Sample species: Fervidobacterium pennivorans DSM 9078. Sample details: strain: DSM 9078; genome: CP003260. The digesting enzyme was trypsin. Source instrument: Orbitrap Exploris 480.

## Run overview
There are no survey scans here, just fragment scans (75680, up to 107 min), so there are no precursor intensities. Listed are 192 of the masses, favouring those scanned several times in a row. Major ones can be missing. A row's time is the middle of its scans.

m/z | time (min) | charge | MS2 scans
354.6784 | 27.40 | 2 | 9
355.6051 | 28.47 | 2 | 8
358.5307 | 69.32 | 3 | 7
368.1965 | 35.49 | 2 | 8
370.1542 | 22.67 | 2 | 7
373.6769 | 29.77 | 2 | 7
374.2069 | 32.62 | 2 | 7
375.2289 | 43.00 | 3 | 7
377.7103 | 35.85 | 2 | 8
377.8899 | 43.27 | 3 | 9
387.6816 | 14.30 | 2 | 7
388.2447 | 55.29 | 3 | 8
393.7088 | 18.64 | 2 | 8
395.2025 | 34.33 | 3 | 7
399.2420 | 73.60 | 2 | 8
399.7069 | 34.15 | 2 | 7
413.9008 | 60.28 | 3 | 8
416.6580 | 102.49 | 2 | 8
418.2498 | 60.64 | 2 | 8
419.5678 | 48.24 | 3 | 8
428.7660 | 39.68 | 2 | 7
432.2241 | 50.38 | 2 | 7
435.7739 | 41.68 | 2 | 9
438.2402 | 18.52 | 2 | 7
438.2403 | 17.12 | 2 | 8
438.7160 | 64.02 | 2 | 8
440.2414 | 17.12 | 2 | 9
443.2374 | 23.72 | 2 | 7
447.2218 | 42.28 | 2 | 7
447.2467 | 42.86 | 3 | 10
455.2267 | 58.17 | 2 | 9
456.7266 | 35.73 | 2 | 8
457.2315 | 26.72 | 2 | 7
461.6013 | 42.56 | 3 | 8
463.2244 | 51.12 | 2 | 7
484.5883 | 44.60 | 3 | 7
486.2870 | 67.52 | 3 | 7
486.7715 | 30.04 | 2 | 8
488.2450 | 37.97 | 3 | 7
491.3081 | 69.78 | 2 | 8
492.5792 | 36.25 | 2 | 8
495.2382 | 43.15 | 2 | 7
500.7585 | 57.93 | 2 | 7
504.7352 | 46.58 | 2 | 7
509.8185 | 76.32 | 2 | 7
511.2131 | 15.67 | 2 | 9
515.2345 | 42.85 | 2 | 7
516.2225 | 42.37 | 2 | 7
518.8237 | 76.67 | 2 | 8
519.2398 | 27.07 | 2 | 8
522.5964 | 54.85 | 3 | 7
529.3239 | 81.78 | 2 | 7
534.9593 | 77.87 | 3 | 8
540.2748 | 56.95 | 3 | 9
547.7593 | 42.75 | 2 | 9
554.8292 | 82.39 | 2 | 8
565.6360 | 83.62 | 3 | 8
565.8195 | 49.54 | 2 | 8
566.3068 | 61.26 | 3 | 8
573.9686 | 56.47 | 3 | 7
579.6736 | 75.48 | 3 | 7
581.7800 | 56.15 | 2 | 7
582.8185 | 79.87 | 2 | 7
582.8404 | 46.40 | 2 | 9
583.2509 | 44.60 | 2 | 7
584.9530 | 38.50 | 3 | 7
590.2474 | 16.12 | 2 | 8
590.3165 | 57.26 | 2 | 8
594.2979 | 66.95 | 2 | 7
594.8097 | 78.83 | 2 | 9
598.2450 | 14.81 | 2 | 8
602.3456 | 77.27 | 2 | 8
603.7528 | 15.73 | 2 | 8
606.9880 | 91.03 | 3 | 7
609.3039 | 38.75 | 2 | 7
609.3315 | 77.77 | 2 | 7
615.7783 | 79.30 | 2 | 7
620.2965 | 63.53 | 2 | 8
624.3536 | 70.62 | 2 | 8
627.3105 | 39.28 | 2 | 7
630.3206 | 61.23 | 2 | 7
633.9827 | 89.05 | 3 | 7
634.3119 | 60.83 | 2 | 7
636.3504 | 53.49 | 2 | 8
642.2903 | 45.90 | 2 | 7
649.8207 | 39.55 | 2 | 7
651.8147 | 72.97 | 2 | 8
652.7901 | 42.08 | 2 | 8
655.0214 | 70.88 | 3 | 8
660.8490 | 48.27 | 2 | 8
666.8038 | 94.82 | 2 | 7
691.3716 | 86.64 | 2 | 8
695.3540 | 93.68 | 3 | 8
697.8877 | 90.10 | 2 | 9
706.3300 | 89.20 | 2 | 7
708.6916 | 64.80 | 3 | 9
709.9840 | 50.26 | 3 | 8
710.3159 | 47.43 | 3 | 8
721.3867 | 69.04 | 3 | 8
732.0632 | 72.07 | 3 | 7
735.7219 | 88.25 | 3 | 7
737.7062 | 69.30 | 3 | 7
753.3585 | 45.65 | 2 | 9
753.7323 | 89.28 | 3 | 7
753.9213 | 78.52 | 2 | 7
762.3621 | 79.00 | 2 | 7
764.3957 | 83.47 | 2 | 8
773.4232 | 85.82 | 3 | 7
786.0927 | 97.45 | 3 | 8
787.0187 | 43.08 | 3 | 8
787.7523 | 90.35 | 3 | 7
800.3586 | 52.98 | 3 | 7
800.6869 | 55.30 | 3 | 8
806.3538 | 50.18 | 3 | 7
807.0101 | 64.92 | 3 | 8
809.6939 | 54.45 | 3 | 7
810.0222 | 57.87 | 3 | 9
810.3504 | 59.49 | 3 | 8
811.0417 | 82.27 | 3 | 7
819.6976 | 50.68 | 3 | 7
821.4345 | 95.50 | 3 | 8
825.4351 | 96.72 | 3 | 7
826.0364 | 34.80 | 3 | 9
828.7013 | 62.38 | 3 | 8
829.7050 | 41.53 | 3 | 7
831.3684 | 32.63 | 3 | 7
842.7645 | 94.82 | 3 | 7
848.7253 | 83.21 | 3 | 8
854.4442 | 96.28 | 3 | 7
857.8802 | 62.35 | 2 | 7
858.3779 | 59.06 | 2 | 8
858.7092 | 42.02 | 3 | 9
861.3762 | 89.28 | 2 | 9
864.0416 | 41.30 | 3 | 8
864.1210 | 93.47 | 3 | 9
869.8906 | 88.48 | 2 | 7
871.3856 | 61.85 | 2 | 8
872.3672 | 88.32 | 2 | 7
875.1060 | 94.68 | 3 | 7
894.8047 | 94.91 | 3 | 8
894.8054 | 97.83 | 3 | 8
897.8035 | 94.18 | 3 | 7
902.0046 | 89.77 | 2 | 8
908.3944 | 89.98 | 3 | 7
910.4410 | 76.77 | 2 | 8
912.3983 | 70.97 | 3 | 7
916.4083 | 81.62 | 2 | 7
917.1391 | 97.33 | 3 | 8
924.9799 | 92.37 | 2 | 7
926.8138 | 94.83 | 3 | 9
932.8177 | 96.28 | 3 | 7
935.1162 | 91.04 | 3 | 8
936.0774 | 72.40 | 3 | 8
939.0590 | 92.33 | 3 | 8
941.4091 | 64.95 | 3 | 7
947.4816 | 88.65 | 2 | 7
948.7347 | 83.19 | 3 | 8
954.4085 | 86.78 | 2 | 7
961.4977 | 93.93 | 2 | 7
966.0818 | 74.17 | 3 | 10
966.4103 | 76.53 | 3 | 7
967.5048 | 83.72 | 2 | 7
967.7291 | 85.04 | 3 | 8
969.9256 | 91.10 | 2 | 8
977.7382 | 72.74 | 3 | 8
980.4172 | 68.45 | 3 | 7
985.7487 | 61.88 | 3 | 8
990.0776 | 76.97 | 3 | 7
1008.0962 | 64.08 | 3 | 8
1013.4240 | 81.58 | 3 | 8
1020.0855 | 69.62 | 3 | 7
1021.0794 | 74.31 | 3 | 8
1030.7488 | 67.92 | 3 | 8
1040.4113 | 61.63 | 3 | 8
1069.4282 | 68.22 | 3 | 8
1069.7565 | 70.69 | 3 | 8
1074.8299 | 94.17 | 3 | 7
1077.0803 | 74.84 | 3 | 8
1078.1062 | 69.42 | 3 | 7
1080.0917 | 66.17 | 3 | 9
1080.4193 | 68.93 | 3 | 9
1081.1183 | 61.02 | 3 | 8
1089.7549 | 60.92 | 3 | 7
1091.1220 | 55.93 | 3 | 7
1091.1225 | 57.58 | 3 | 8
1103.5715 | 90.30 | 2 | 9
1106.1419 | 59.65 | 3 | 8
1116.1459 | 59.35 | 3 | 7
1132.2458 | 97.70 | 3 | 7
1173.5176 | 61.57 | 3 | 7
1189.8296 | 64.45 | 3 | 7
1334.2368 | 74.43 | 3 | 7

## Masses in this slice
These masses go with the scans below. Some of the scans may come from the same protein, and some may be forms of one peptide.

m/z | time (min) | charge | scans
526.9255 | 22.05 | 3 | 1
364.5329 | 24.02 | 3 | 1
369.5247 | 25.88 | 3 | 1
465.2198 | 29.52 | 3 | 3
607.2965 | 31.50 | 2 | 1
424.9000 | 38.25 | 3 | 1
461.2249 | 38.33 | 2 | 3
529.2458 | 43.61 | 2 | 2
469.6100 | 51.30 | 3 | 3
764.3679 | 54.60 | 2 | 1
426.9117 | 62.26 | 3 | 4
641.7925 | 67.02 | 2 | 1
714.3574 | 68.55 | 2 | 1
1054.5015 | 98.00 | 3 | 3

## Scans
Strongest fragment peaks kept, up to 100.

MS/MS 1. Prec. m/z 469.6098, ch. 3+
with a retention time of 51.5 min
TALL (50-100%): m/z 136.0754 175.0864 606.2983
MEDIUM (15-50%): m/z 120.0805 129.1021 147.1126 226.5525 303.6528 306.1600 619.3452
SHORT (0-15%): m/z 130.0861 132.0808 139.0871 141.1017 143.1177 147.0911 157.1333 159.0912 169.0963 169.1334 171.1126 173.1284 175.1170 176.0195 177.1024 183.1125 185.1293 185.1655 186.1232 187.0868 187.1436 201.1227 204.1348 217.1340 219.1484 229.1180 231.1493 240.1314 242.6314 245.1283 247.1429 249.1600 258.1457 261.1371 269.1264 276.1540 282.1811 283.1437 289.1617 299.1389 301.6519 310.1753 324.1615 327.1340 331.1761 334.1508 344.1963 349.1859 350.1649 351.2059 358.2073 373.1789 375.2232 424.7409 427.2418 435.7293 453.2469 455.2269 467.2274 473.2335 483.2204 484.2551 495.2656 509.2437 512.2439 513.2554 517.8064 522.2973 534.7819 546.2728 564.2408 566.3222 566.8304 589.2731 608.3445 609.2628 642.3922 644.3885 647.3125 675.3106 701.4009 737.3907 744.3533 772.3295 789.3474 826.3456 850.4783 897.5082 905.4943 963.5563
Peak labels: y1+ (147.1126); y4+ (358.2073); y5+ (495.2656); y6+ (608.3445); y7+ (737.3907); y8+ (850.4783); y9+ (963.5563); y10++ (517.8064); y11++ (566.3222); y1-H2O+ (129.1021); y1-NH3+ (130.0861); imm F (120.0805)
Putative peptide: KFPAILEIHGGPK (confidence 0.90)
Another precursor seems to contribute: GKYYYNPFVEK, charge 3, m/z 469.90; its peaks: b2+ (186.1232); y2+ (276.1540); b3+ (349.1859); y3+ (375.2232); y5+ (619.3452); b5+ (675.3106)

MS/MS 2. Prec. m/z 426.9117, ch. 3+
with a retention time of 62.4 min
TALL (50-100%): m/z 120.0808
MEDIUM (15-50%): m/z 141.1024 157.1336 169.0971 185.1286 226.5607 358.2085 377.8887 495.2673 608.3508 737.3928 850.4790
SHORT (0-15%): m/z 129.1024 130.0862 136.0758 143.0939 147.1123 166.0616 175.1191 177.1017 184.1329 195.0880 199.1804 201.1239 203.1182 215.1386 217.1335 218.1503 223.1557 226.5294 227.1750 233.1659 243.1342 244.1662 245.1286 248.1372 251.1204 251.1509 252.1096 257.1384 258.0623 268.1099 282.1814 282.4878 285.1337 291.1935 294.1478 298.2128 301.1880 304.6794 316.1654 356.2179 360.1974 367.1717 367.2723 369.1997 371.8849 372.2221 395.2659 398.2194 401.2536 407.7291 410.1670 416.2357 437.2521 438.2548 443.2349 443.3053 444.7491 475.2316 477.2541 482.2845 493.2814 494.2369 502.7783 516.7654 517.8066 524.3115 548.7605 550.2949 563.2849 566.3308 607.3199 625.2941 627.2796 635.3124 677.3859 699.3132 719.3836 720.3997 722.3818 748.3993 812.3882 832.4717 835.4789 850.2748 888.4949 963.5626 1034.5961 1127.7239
Compared with scan 1, this peptide measures about 128.09 Da lighter. Recurring here: that scan's y4+, y5+, y6+, y7+, y8+, y9+, y10++ and y11++.
Peak labels: y1+ (147.1123); y2+ (244.1662); y3+ (301.1880); y4+ (358.2085); y5+ (495.2673); y5++ (248.1372); y6+ (608.3508); y6++ (304.6794); y7+ (737.3928); y7++ (369.1997); y8+ (850.4790); y9+ (963.5626); y9++ (482.2845); y10+ (1034.5961); y10++ (517.8066); y11++ (566.3308); y11+++ (377.8887); b2+ (245.1286); b3+ (316.1654); y1-H2O+ (129.1024); y1-NH3+ (130.0862); y7-H2O+ (719.3836); y7-H2O++ (360.1974); y8-H2O+ (832.4717); a2+ (217.1335); internal-PA-CO (141.1024); internal-AI-CO (157.1336); internal-PA (169.0971); internal-AI (185.1286); internal-HG (195.0880); internal-IL-CO (199.1804); internal-LE-CO (215.1386); internal-IH-CO (223.1557); internal-IL (227.1750); internal-LE (243.1342); internal-IH (251.1509); internal-HGG (252.1096); internal-PAI (282.1814); internal-AIL (298.2128); internal-ILE (356.2179); internal-PAIL (395.2659); internal-PAILE (524.3115); imm F (120.0808)
Putative peptide: FPAILEIHGGPK (confidence 0.99)

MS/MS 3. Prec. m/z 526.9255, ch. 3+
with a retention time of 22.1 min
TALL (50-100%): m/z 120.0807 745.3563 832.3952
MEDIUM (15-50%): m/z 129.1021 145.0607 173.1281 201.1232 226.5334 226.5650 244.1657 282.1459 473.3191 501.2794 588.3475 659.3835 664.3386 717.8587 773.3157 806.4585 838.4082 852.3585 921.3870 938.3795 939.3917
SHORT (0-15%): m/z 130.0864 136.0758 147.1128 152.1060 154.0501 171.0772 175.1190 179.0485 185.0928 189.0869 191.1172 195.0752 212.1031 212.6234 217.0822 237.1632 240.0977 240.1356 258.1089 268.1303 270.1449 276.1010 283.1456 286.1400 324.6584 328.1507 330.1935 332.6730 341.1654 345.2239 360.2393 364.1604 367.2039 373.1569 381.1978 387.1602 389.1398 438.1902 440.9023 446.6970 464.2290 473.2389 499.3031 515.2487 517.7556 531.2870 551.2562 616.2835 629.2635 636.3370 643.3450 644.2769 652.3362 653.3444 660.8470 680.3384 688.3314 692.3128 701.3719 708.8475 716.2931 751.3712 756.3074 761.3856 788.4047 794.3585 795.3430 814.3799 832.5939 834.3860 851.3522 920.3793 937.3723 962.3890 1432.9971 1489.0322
Peak labels: y1+ (147.1128); y3+ (360.2393); y4+ (473.3191); y4++ (237.1632); y5+ (588.3475); y6+ (659.3835); y6++ (330.1935); y7+ (806.4585); y13++ (717.8587); y14++ (761.3856); b2+ (145.0607); b7+ (644.2769); b8+ (773.3157); b8++ (387.1602); b9+ (920.3793); b13++ (688.3314); y1-H2O+ (129.1021); y1-NH3+ (130.0864); y13-H2O++ (708.8475); a7+ (616.2835); imm F (120.0807)
Putative peptide: GSDGRGNEFADIRGK (confidence 0.99)

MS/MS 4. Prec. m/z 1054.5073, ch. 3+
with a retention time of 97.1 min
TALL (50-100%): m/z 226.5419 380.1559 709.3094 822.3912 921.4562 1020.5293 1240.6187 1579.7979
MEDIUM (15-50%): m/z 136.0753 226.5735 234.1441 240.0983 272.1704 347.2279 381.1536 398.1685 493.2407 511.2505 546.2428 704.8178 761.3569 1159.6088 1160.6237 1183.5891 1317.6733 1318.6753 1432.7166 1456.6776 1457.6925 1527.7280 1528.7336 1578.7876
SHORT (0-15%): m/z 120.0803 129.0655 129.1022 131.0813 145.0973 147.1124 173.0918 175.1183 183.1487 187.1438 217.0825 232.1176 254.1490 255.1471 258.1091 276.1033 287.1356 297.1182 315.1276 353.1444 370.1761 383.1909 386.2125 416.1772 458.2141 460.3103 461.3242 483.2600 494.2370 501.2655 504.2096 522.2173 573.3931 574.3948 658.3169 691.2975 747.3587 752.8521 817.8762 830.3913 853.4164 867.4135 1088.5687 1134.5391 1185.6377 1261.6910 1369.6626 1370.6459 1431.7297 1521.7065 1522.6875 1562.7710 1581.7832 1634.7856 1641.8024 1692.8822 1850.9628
Peak labels: y1+ (175.1183); y2+ (272.1704); y3+ (386.2125); y4+ (546.2428); y5+ (709.3094); y6+ (822.3912); y7+ (921.4562); y8+ (1020.5293); y9+ (1183.5891); y10+ (1240.6187); y11+ (1369.6626); y12+ (1456.6776); y13+ (1527.7280); b2+ (173.0918); b5+ (522.2173); b8+ (867.4135); b12++ (704.8178); b13+ (1521.7065); b13++ (761.3569); b14+ (1634.7856); b15++ (853.4164); y2-NH3+ (255.1471); b5-H2O+ (504.2096); b13-NH3++ (752.8521); a2+ (145.0973); imm F (120.0803); imm Y (136.0753); y12+ iso1 (1457.6925); y13+ iso1 (1528.7336)
Putative peptide: TAYGEVFVHEM[Oxidation]QLLASEGYVVIYC[Carbamidomethyl]NPR (confidence 0.99)
Another precursor seems to contribute: EQGTIFNGTADEAAELILSK, charge 2, m/z 1054.03; its peaks: y1+ (147.1124); y2+ (234.1441); b2+ (258.1091); b3+ (315.1276); y3+ (347.2279); b4+ (416.1772); y4+ (460.3103); y5+ (573.3931); y14+ (1431.7297)

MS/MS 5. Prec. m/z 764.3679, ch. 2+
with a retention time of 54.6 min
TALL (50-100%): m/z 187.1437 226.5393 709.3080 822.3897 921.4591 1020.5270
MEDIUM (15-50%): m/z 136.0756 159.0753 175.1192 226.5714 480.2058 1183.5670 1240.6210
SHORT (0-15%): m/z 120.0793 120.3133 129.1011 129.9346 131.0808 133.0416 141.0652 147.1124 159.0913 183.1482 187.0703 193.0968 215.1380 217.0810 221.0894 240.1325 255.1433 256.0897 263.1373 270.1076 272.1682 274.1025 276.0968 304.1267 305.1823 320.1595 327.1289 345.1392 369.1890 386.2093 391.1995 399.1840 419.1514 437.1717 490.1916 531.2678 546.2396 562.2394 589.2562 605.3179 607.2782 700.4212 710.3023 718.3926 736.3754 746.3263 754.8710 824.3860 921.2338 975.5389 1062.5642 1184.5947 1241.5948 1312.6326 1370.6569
Compared with scan 4, this peptide measures about 1633.78 Da lighter. Shared peaks include scan 4's y2+, y3+, y4+, y5+, y6+, y7+, y8+ and y10+.
Peak labels: y1+ (175.1192); y2+ (272.1682); y3+ (386.2093); y4+ (546.2396); y5+ (709.3080); y6+ (822.3897); y7+ (921.4591); y8+ (1020.5270); y10+ (1240.6210); b2+ (159.0753); b4+ (345.1392); b6+ (607.2782); y2-NH3+ (255.1433); y3-NH3+ (369.1890); b2-H2O+ (141.0652); b3-H2O+ (270.1076); b4-H2O+ (327.1289); b5-H2O+ (490.1916); b6-H2O+ (589.2562); a2+ (131.0808); internal-EG (187.0703); internal-GY-CO (193.0968); internal-SE (217.0810); internal-GY (221.0894); internal-SEG-H2O (256.0897); internal-YV (263.1373); internal-SEG (274.1025); internal-GYV (320.1595); imm C(cam) (133.0416); imm Y (136.0756)
Putative peptide: ASEGYVVIYC[Carbamidomethyl]NPR (confidence 0.99)

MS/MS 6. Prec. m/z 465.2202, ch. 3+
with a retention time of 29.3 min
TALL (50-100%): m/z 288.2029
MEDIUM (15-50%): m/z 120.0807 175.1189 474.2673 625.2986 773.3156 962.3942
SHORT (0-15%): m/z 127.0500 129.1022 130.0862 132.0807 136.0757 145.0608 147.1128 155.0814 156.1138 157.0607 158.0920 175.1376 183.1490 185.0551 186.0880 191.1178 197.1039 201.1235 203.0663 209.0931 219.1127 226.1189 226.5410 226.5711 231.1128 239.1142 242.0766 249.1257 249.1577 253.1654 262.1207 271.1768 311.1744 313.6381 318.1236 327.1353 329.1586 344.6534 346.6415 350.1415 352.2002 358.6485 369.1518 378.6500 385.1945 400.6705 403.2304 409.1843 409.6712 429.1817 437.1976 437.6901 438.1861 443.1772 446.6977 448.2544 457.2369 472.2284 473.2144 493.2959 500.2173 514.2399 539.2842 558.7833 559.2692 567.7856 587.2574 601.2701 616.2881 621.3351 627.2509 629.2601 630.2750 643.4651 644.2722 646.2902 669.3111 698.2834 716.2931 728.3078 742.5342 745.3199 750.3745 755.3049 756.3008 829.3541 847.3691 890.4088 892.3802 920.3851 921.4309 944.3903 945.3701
Relative to scan 3, the neutral mass is about 185.12 Da lighter. Shared peaks include scan 3's b2+, b7+, b8+ and b9+. Moved by the same mass: that scan's y3+ to 175.1189 (y1+ here), y4+ to 288.2029 (y2+ here), y5+ to 403.2304 (y3+ here), y6+ to 474.2673 (y4+ here), y7+ to 621.3351 (y5+ here).
Peak labels: y1+ (175.1189); y2+ (288.2029); y3+ (403.2304); y4+ (474.2673); y5+ (621.3351); y5++ (311.1744); y6+ (750.3745); y10++ (567.7856); y11++ (625.2986); b2+ (145.0608); b5+ (473.2144); b7+ (644.2722); b8+ (773.3156); b9+ (920.3851); y1-NH3+ (158.0920); y2-NH3+ (271.1768); y4-NH3+ (457.2369); y10-H2O++ (558.7833); y10-NH3++ (559.2692); y11-H2O++ (616.2881); b2-H2O+ (127.0500); b3-H2O+ (242.0766); b7-NH3+ (627.2509); b7-H2O++ (313.6381); b8-H2O+ (755.3049); b8-NH3++ (378.6500); b12-H2O++ (601.2701); a8+ (745.3199); internal-SD-H2O (185.0551); internal-FA-CO (191.1178); internal-SD (203.0663); internal-FA (219.1127); internal-DGR (329.1586); internal-GRGN (385.1945); imm F (120.0807)
Putative peptide: GSDGRGNEFADIR (confidence 0.99)

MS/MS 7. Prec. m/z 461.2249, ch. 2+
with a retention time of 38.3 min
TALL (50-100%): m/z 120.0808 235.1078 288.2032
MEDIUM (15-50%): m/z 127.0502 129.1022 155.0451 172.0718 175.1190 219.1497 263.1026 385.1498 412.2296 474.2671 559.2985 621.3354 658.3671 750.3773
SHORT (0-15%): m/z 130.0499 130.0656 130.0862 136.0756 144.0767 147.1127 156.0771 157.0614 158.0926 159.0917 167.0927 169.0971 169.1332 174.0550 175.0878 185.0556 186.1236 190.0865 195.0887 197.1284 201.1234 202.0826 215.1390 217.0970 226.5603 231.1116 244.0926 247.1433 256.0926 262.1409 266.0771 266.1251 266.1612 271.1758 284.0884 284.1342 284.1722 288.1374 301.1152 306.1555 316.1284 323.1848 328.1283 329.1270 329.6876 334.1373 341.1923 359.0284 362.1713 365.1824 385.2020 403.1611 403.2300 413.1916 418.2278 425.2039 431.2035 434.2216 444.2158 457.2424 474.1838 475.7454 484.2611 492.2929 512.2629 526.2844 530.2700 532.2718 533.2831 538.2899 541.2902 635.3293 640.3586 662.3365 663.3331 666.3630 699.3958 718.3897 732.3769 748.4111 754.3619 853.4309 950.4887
Compared with scan 6, the neutral mass is about 472.20 Da lighter. The peaks in common include that scan's y1+, y2+, y3+, y4+, y5+ and y6+. Shifted by that mass: scan 6's b7+ to 172.0718 (b2+ here), b8+ to 301.1152 (b3+ here).
Peak labels: y1+ (175.1190); y2+ (288.2032); y3+ (403.2300); y4+ (474.2671); y5+ (621.3354); y6+ (750.3773); b2+ (172.0718); b3+ (301.1152); y1-NH3+ (158.0926); y2-NH3+ (271.1758); y4-NH3+ (457.2424); b2-NH3+ (155.0451); b3-NH3+ (284.0884); a2+ (144.0767); internal-FAD (334.1373); imm F (120.0808)
Putative peptide: GNEFADIR (confidence 0.99)

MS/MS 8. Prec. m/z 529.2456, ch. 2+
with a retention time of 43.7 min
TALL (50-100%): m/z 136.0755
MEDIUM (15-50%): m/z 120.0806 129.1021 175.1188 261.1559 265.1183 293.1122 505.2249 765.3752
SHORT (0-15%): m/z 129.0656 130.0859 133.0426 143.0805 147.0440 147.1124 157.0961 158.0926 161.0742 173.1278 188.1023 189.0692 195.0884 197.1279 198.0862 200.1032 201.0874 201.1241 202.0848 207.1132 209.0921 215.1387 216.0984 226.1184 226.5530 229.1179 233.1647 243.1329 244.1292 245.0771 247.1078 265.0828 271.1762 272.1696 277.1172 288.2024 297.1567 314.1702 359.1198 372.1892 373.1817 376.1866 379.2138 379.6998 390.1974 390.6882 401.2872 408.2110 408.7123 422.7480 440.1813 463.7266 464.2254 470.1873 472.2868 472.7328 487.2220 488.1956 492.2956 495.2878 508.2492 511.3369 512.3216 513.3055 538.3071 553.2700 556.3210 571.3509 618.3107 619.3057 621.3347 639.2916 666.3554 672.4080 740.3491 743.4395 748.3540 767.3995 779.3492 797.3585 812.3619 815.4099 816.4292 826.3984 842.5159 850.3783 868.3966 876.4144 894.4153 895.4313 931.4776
Peak labels: y1+ (147.1124); y2+ (261.1559); y3+ (390.1974); y4+ (505.2249); y5+ (618.3107); y6+ (765.3752); y7+ (894.4153); b2+ (293.1122); b3+ (440.1813); b4+ (553.2700); y1-H2O+ (129.1021); y1-NH3+ (130.0859); y2-NH3+ (244.1292); y3-H2O+ (372.1892); y4-NH3+ (488.1956); y6-NH3+ (748.3540); y7-H2O+ (876.4144); a2+ (265.1183); internal-ID-CO (201.1241); internal-ID (229.1179); internal-DE (245.0771); internal-EF (277.1172); internal-DEN (359.1198); internal-FID (376.1866); imm F (120.0806); imm Y (136.0755)
Putative peptide: YEFIDENK (confidence 0.99)
Another precursor seems to contribute: GMAGTMGFER, charge 2, m/z 528.73; its peaks: y1+ (175.1188); b2+ (189.0692); y4+ (508.2492); y5+ (639.2916); y7+ (797.3585); y8+ (868.3966)

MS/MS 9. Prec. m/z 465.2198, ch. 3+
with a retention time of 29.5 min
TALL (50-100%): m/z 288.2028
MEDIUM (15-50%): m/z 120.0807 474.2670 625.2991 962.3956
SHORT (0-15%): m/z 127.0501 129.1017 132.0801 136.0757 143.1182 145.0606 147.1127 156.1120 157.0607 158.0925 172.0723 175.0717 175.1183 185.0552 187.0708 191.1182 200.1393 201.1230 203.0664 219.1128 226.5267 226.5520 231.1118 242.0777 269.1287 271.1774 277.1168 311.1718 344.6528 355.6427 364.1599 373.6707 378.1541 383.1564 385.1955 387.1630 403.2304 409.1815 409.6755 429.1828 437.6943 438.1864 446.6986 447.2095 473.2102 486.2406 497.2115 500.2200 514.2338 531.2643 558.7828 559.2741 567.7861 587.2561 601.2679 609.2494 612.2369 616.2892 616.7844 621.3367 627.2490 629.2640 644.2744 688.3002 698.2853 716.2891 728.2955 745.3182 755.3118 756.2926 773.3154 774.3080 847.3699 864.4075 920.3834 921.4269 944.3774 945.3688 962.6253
The same precursor as scan 6 and at about the same time. Recurring here: scan 6's y1+, y2+, y3+, y4+, y5+, y5++, y10++ and y11++.
Peak labels: y1+ (175.1183); y2+ (288.2028); y3+ (403.2304); y4+ (474.2670); y5+ (621.3367); y5++ (311.1718); y10++ (567.7861); y11++ (625.2991); b2+ (145.0606); b5+ (473.2102); b7+ (644.2744); b8+ (773.3154); b8++ (387.1630); b9+ (920.3834); y1-NH3+ (158.0925); y2-NH3+ (271.1774); y10-H2O++ (558.7828); y10-NH3++ (559.2741); y11-H2O++ (616.2892); y11-NH3++ (616.7844); b2-H2O+ (127.0501); b3-H2O+ (242.0777); b7-NH3+ (627.2490); b8-H2O+ (755.3118); b8-NH3+ (756.2926); b8-H2O++ (378.1541); b12-H2O++ (601.2679); a8+ (745.3182); internal-GN (172.0723); internal-SD-CO (175.0717); internal-SD-H2O (185.0552); internal-AD (187.0708); internal-FA-CO (191.1182); internal-SD (203.0664); internal-FA (219.1128); internal-EF (277.1168); internal-GRGN (385.1955); imm F (120.0807)
Putative peptide: GSDGRGNEFADIR (confidence 0.99)

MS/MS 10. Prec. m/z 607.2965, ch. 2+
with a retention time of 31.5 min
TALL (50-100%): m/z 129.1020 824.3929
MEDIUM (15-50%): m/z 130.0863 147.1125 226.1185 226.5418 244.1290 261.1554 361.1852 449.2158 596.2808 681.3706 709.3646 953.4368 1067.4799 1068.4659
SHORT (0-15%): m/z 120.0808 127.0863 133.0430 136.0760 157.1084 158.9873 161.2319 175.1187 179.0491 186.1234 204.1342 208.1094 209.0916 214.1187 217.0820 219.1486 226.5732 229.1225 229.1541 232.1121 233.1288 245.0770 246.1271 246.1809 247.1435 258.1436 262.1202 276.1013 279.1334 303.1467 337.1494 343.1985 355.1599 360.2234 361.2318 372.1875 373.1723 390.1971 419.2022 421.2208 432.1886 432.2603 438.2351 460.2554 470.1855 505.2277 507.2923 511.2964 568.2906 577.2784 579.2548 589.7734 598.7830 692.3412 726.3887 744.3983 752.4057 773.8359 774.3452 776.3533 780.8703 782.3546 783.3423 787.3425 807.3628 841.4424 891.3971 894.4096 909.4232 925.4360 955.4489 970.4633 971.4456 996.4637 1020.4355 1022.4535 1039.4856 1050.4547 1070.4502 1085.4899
Compared with scan 8, this peptide measures about 156.10 Da heavier. Recurring here: scan 8's y1+, y2+, y3+, y4+ and y7+. Moved by the same mass: scan 8's b2+ to 449.2158 (b3+ here), b3+ to 596.2808 (b4+ here), b4+ to 709.3646 (b5+ here).
Peak labels: y1+ (147.1125); y2+ (261.1554); y3+ (390.1971); y4+ (505.2277); y7+ (894.4096); b3+ (449.2158); b4+ (596.2808); b5+ (709.3646); b6+ (824.3929); b7+ (953.4368); b8+ (1067.4799); y1-H2O+ (129.1020); y1-NH3+ (130.0863); y2-NH3+ (244.1290); y3-H2O+ (372.1875); y3-NH3+ (373.1723); b2-NH3+ (303.1467); b3-NH3+ (432.1886); b4-NH3+ (579.2548); b5-NH3+ (692.3412); b6-NH3+ (807.3628); b8-NH3+ (1050.4547); a3+ (421.2208); a4+ (568.2906); a5+ (681.3706); a7+ (925.4360); a8+ (1039.4856); parent-NH3++ (598.7830); internal-DE-CO (217.0820); internal-DE (245.0770); imm F (120.0808); imm Y (136.0760)
Putative peptide: RYEFIDENK (confidence 0.99)

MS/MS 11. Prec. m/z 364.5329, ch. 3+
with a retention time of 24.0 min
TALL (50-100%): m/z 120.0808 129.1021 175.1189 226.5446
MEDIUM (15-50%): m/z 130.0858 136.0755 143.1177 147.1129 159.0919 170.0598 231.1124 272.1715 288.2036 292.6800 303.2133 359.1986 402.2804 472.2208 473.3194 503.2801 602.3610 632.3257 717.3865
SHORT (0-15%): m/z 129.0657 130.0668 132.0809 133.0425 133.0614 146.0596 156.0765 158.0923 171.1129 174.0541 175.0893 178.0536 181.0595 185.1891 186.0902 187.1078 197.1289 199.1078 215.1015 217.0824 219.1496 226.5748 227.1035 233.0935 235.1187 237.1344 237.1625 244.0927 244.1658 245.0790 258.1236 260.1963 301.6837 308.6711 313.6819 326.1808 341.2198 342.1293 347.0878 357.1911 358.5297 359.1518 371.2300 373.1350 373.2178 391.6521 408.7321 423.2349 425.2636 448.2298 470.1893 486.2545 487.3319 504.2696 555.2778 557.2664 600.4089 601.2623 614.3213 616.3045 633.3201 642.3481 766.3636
Peak labels: y1+ (175.1189); y2+ (303.2133); y3+ (402.2804); y4+ (473.3194); y4++ (237.1625); y5+ (602.3610); y5++ (301.6837); y6+ (717.3865); y6++ (359.1986); y7++ (408.7321); y1-NH3+ (158.0923); y5-H2O++ (292.6800); b2-H2O+ (258.1236); b3-H2O+ (357.1911); b4-H2O+ (472.2208); b5-H2O+ (601.2623); parent-H2O+++ (358.5297); imm F (120.0808)
Putative peptide: QFVDEAVKR (confidence 0.99)

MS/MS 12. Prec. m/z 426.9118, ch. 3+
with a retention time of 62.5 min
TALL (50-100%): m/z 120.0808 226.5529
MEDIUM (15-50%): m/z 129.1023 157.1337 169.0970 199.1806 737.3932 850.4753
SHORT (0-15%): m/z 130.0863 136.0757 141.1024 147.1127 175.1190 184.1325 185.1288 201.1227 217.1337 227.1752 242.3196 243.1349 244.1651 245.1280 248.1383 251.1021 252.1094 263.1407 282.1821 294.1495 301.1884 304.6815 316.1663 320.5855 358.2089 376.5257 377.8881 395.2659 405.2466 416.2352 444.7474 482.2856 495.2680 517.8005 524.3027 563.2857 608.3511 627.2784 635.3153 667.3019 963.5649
Same precursor as scan 2 and at about the same time. Recurring here: that scan's y6+, y6++, y7+, y8+, y9+, y9++, y10++ and y11+++.
Peak labels: y1+ (147.1127); y2+ (244.1651); y3+ (301.1884); y4+ (358.2089); y5+ (495.2680); y5++ (248.1383); y6+ (608.3511); y6++ (304.6815); y7+ (737.3932); y8+ (850.4753); y9+ (963.5649); y9++ (482.2856); y10++ (517.8005); y11+++ (377.8881); b2+ (245.1280); b3+ (316.1663); y1-H2O+ (129.1023); y1-NH3+ (130.0863); a2+ (217.1337); internal-PA-CO (141.1024); internal-AI-CO (157.1337); internal-PA (169.0970); internal-AI (185.1288); internal-IL-CO (199.1806); internal-IL (227.1752); internal-LE (243.1349); internal-HGG (252.1094); internal-PAI (282.1821); internal-PAIL (395.2659); imm F (120.0808)
Putative peptide: FPAILEIHGGPK (confidence 0.99)

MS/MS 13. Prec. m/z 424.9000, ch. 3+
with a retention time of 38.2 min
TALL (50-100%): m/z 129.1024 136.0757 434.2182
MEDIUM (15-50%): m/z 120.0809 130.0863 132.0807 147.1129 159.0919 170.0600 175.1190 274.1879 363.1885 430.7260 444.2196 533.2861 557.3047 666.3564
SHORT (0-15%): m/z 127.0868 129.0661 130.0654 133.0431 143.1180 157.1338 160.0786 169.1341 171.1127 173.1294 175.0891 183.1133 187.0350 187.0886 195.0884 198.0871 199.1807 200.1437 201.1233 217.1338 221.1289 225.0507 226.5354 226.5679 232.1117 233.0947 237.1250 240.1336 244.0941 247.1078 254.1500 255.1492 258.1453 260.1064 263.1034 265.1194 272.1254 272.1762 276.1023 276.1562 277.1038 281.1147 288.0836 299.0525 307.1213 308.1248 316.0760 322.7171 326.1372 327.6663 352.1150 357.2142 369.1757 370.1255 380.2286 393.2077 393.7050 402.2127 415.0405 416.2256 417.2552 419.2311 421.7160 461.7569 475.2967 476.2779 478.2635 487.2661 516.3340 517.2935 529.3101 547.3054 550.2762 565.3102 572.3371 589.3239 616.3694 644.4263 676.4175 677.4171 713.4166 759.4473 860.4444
Peak labels: y1+ (147.1129); y4+ (565.3102); y5+ (666.3564); y6++ (402.2127); y7+ (860.4444); y7++ (430.7260); y8++ (487.2661); y1-H2O+ (129.1024); y1-NH3+ (130.0863); y3-NH3++ (217.1338); y4-H2O+ (547.3054); y6-H2O++ (393.2077); y6-NH3++ (393.7050); y7-H2O++ (421.7160); y8-H2O++ (478.2635); b5-H2O+ (589.3239); a2+ (272.1762); parent-NH3+++ (419.2311); imm F (120.0809); imm W (159.0919)
Putative peptide: WIIGHTDRFK (confidence 0.99)

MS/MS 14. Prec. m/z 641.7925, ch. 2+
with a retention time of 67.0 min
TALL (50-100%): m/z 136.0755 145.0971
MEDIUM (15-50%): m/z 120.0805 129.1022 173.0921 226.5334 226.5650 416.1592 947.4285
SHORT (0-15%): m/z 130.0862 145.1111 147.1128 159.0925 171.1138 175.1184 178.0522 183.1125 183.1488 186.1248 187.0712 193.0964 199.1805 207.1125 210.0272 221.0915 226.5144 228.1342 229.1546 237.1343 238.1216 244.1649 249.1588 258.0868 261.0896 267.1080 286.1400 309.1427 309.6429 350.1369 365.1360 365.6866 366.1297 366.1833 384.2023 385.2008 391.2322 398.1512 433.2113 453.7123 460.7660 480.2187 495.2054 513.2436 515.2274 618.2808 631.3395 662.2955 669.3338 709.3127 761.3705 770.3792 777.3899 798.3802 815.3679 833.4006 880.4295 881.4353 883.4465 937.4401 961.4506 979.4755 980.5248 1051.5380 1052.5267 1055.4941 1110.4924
Peak labels: y3+ (416.1592); y4+ (515.2274); y5+ (662.2955); y6+ (761.3705); y8+ (947.4285); y9+ (1110.4924); b2+ (173.0921); y2-H2O+ (261.0896); y3-H2O+ (398.1512); a2+ (145.0971); internal-GE (187.0712); internal-YG-CO (193.0964); internal-YG (221.0915); internal-VH (237.1343); internal-HE (267.1080); internal-GEV (286.1400); internal-YGE (350.1369); internal-FVH (384.2023); internal-GEVF (433.2113); internal-FVHE (513.2436); imm F (120.0805); imm Y (136.0755)
Putative peptide: TAYGEVFVHEM (confidence 0.99)

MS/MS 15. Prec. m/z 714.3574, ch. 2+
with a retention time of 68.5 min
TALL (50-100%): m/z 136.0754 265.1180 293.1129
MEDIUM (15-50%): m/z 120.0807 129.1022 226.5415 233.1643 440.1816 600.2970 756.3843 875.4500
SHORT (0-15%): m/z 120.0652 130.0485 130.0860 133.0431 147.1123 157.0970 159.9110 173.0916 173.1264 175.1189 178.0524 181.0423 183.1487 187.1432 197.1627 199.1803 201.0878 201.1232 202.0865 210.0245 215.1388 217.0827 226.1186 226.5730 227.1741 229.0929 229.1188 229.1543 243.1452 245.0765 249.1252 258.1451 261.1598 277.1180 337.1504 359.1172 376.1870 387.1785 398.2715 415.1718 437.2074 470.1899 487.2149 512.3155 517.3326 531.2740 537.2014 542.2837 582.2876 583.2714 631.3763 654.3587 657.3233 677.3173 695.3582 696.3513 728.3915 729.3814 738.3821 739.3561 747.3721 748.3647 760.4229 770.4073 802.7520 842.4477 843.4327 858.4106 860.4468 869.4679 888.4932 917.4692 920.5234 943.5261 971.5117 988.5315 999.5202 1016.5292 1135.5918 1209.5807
Relative to scan 8, this peptide measures about 370.22 Da heavier. Recurring here: that scan's b2+ and b3+. Shifted by that mass: scan 8's y1+ to 517.3326 (y5+ here), y2+ to 631.3763 (y6+ here), y3+ to 760.4229 (y7+ here), y4+ to 875.4500 (y8+ here), y5+ to 988.5315 (y9+ here).
Peak labels: y1+ (120.0652); y5+ (517.3326); y6+ (631.3763); y7+ (760.4229); y8+ (875.4500); y9+ (988.5315); y10+ (1135.5918); b2+ (293.1129); b3+ (440.1816); b10+ (1209.5807); y2-H2O+ (201.1232); y3-H2O+ (258.1451); y8-NH3+ (858.4106); y9-NH3+ (971.5117); a2+ (265.1180); internal-GV-CO (129.1022); internal-GV (157.0970); internal-DE-CO (217.0827); internal-ID (229.1188); internal-FI-CO (233.1643); internal-NK (243.1452); internal-DE (245.0765); internal-EF-CO (249.1252); internal-FI (261.1598); internal-EF (277.1180); internal-DEN (359.1172); internal-FID (376.1870); internal-DENK (487.2149); imm F (120.0807); imm Y (136.0754)
Putative peptide: YEFIDENKIGVT (confidence 0.99)

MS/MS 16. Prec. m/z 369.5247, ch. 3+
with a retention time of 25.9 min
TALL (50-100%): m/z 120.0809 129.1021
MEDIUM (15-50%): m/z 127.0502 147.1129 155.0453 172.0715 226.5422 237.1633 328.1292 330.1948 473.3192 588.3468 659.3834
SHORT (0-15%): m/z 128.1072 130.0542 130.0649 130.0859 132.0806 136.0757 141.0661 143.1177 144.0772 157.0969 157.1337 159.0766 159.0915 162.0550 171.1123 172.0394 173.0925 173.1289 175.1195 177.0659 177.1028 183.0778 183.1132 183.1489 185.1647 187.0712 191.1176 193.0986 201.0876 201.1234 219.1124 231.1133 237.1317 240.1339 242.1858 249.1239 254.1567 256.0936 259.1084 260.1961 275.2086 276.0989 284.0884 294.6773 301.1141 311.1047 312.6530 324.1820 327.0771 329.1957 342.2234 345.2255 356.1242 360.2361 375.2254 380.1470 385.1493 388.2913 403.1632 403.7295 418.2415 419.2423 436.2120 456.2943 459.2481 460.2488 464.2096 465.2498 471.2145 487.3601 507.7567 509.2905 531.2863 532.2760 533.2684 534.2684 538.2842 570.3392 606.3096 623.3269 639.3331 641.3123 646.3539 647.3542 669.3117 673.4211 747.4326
Relative to scan 7, this peptide measures about 185.12 Da heavier. Shared peaks include scan 7's b2+ and b3+. Shifted by that mass: that scan's y1+ to 360.2361 (y3+ here), y2+ to 473.3192 (y4+ here), y3+ to 588.3468 (y5+ here), y4+ to 659.3834 (y6+ here).
Peak labels: y1+ (147.1129); y3+ (360.2361); y4+ (473.3192); y4++ (237.1633); y5+ (588.3468); y5++ (294.6773); y6+ (659.3834); y6++ (330.1948); y7++ (403.7295); b2+ (172.0715); b3+ (301.1141); y1-H2O+ (129.1021); y1-NH3+ (130.0859); y3-H2O+ (342.2234); y4-NH3+ (456.2943); y5-H2O+ (570.3392); y8-H2O++ (459.2481); b2-NH3+ (155.0453); b3-NH3+ (284.0884); a2+ (144.0772); imm F (120.0809)
Putative peptide: GNEFADIRGK (confidence 0.99)

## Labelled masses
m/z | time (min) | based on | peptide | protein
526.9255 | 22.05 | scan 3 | GSDGRGNEFADIRGK | Dipeptidyl aminopeptidase/acylaminoacyl peptidase (H9UDK2)
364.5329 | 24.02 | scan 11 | QFVDEAVKR | Dipeptidyl aminopeptidase/acylaminoacyl peptidase (H9UDK2)
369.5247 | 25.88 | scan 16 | GNEFADIRGK | Dipeptidyl aminopeptidase/acylaminoacyl peptidase (H9UDK2)
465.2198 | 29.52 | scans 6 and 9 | GSDGRGNEFADIR | Dipeptidyl aminopeptidase/acylaminoacyl peptidase (H9UDK2)
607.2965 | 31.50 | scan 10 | RYEFIDENK | Dipeptidyl aminopeptidase/acylaminoacyl peptidase (H9UDK2)
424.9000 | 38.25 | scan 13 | WIIGHTDRFK | Dipeptidyl aminopeptidase/acylaminoacyl peptidase (H9UDK2)
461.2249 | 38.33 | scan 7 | GNEFADIR | Dipeptidyl aminopeptidase/acylaminoacyl peptidase (H9UDK2)
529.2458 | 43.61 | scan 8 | YEFIDENK | Dipeptidyl aminopeptidase/acylaminoacyl peptidase (H9UDK2)
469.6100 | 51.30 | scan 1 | KFPAILEIHGGPK | Dipeptidyl aminopeptidase/acylaminoacyl peptidase (H9UDK2)
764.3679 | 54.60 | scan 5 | ASEGYVVIYC[Carbamidomethyl]NPR | Dipeptidyl aminopeptidase/acylaminoacyl peptidase (H9UDK2)
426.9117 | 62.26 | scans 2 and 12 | FPAILEIHGGPK | Dipeptidyl aminopeptidase/acylaminoacyl peptidase (H9UDK2)
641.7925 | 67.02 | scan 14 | TAYGEVFVHEM | Dipeptidyl aminopeptidase/acylaminoacyl peptidase (H9UDK2)
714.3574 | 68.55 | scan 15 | YEFIDENKIGVT | Dipeptidyl aminopeptidase/acylaminoacyl peptidase (H9UDK2)
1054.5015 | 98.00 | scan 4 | TAYGEVFVHEM[Oxidation]QLLASEGYVVIYC[Carbamidomethyl]NPR | Dipeptidyl aminopeptidase/acylaminoacyl peptidase (H9UDK2)

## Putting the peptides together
- Scans 1, 2, 3, 4, 5, 6, 7, 8, 9, 10, 11, 12, 13, 14, 15 and 16: 14 peptides of Dipeptidyl aminopeptidase/acylaminoacyl peptidase (Ferpe_1527, H9UDK2). These scans cover residues 437-491, 502-522 and 533-542 of its 668 residues.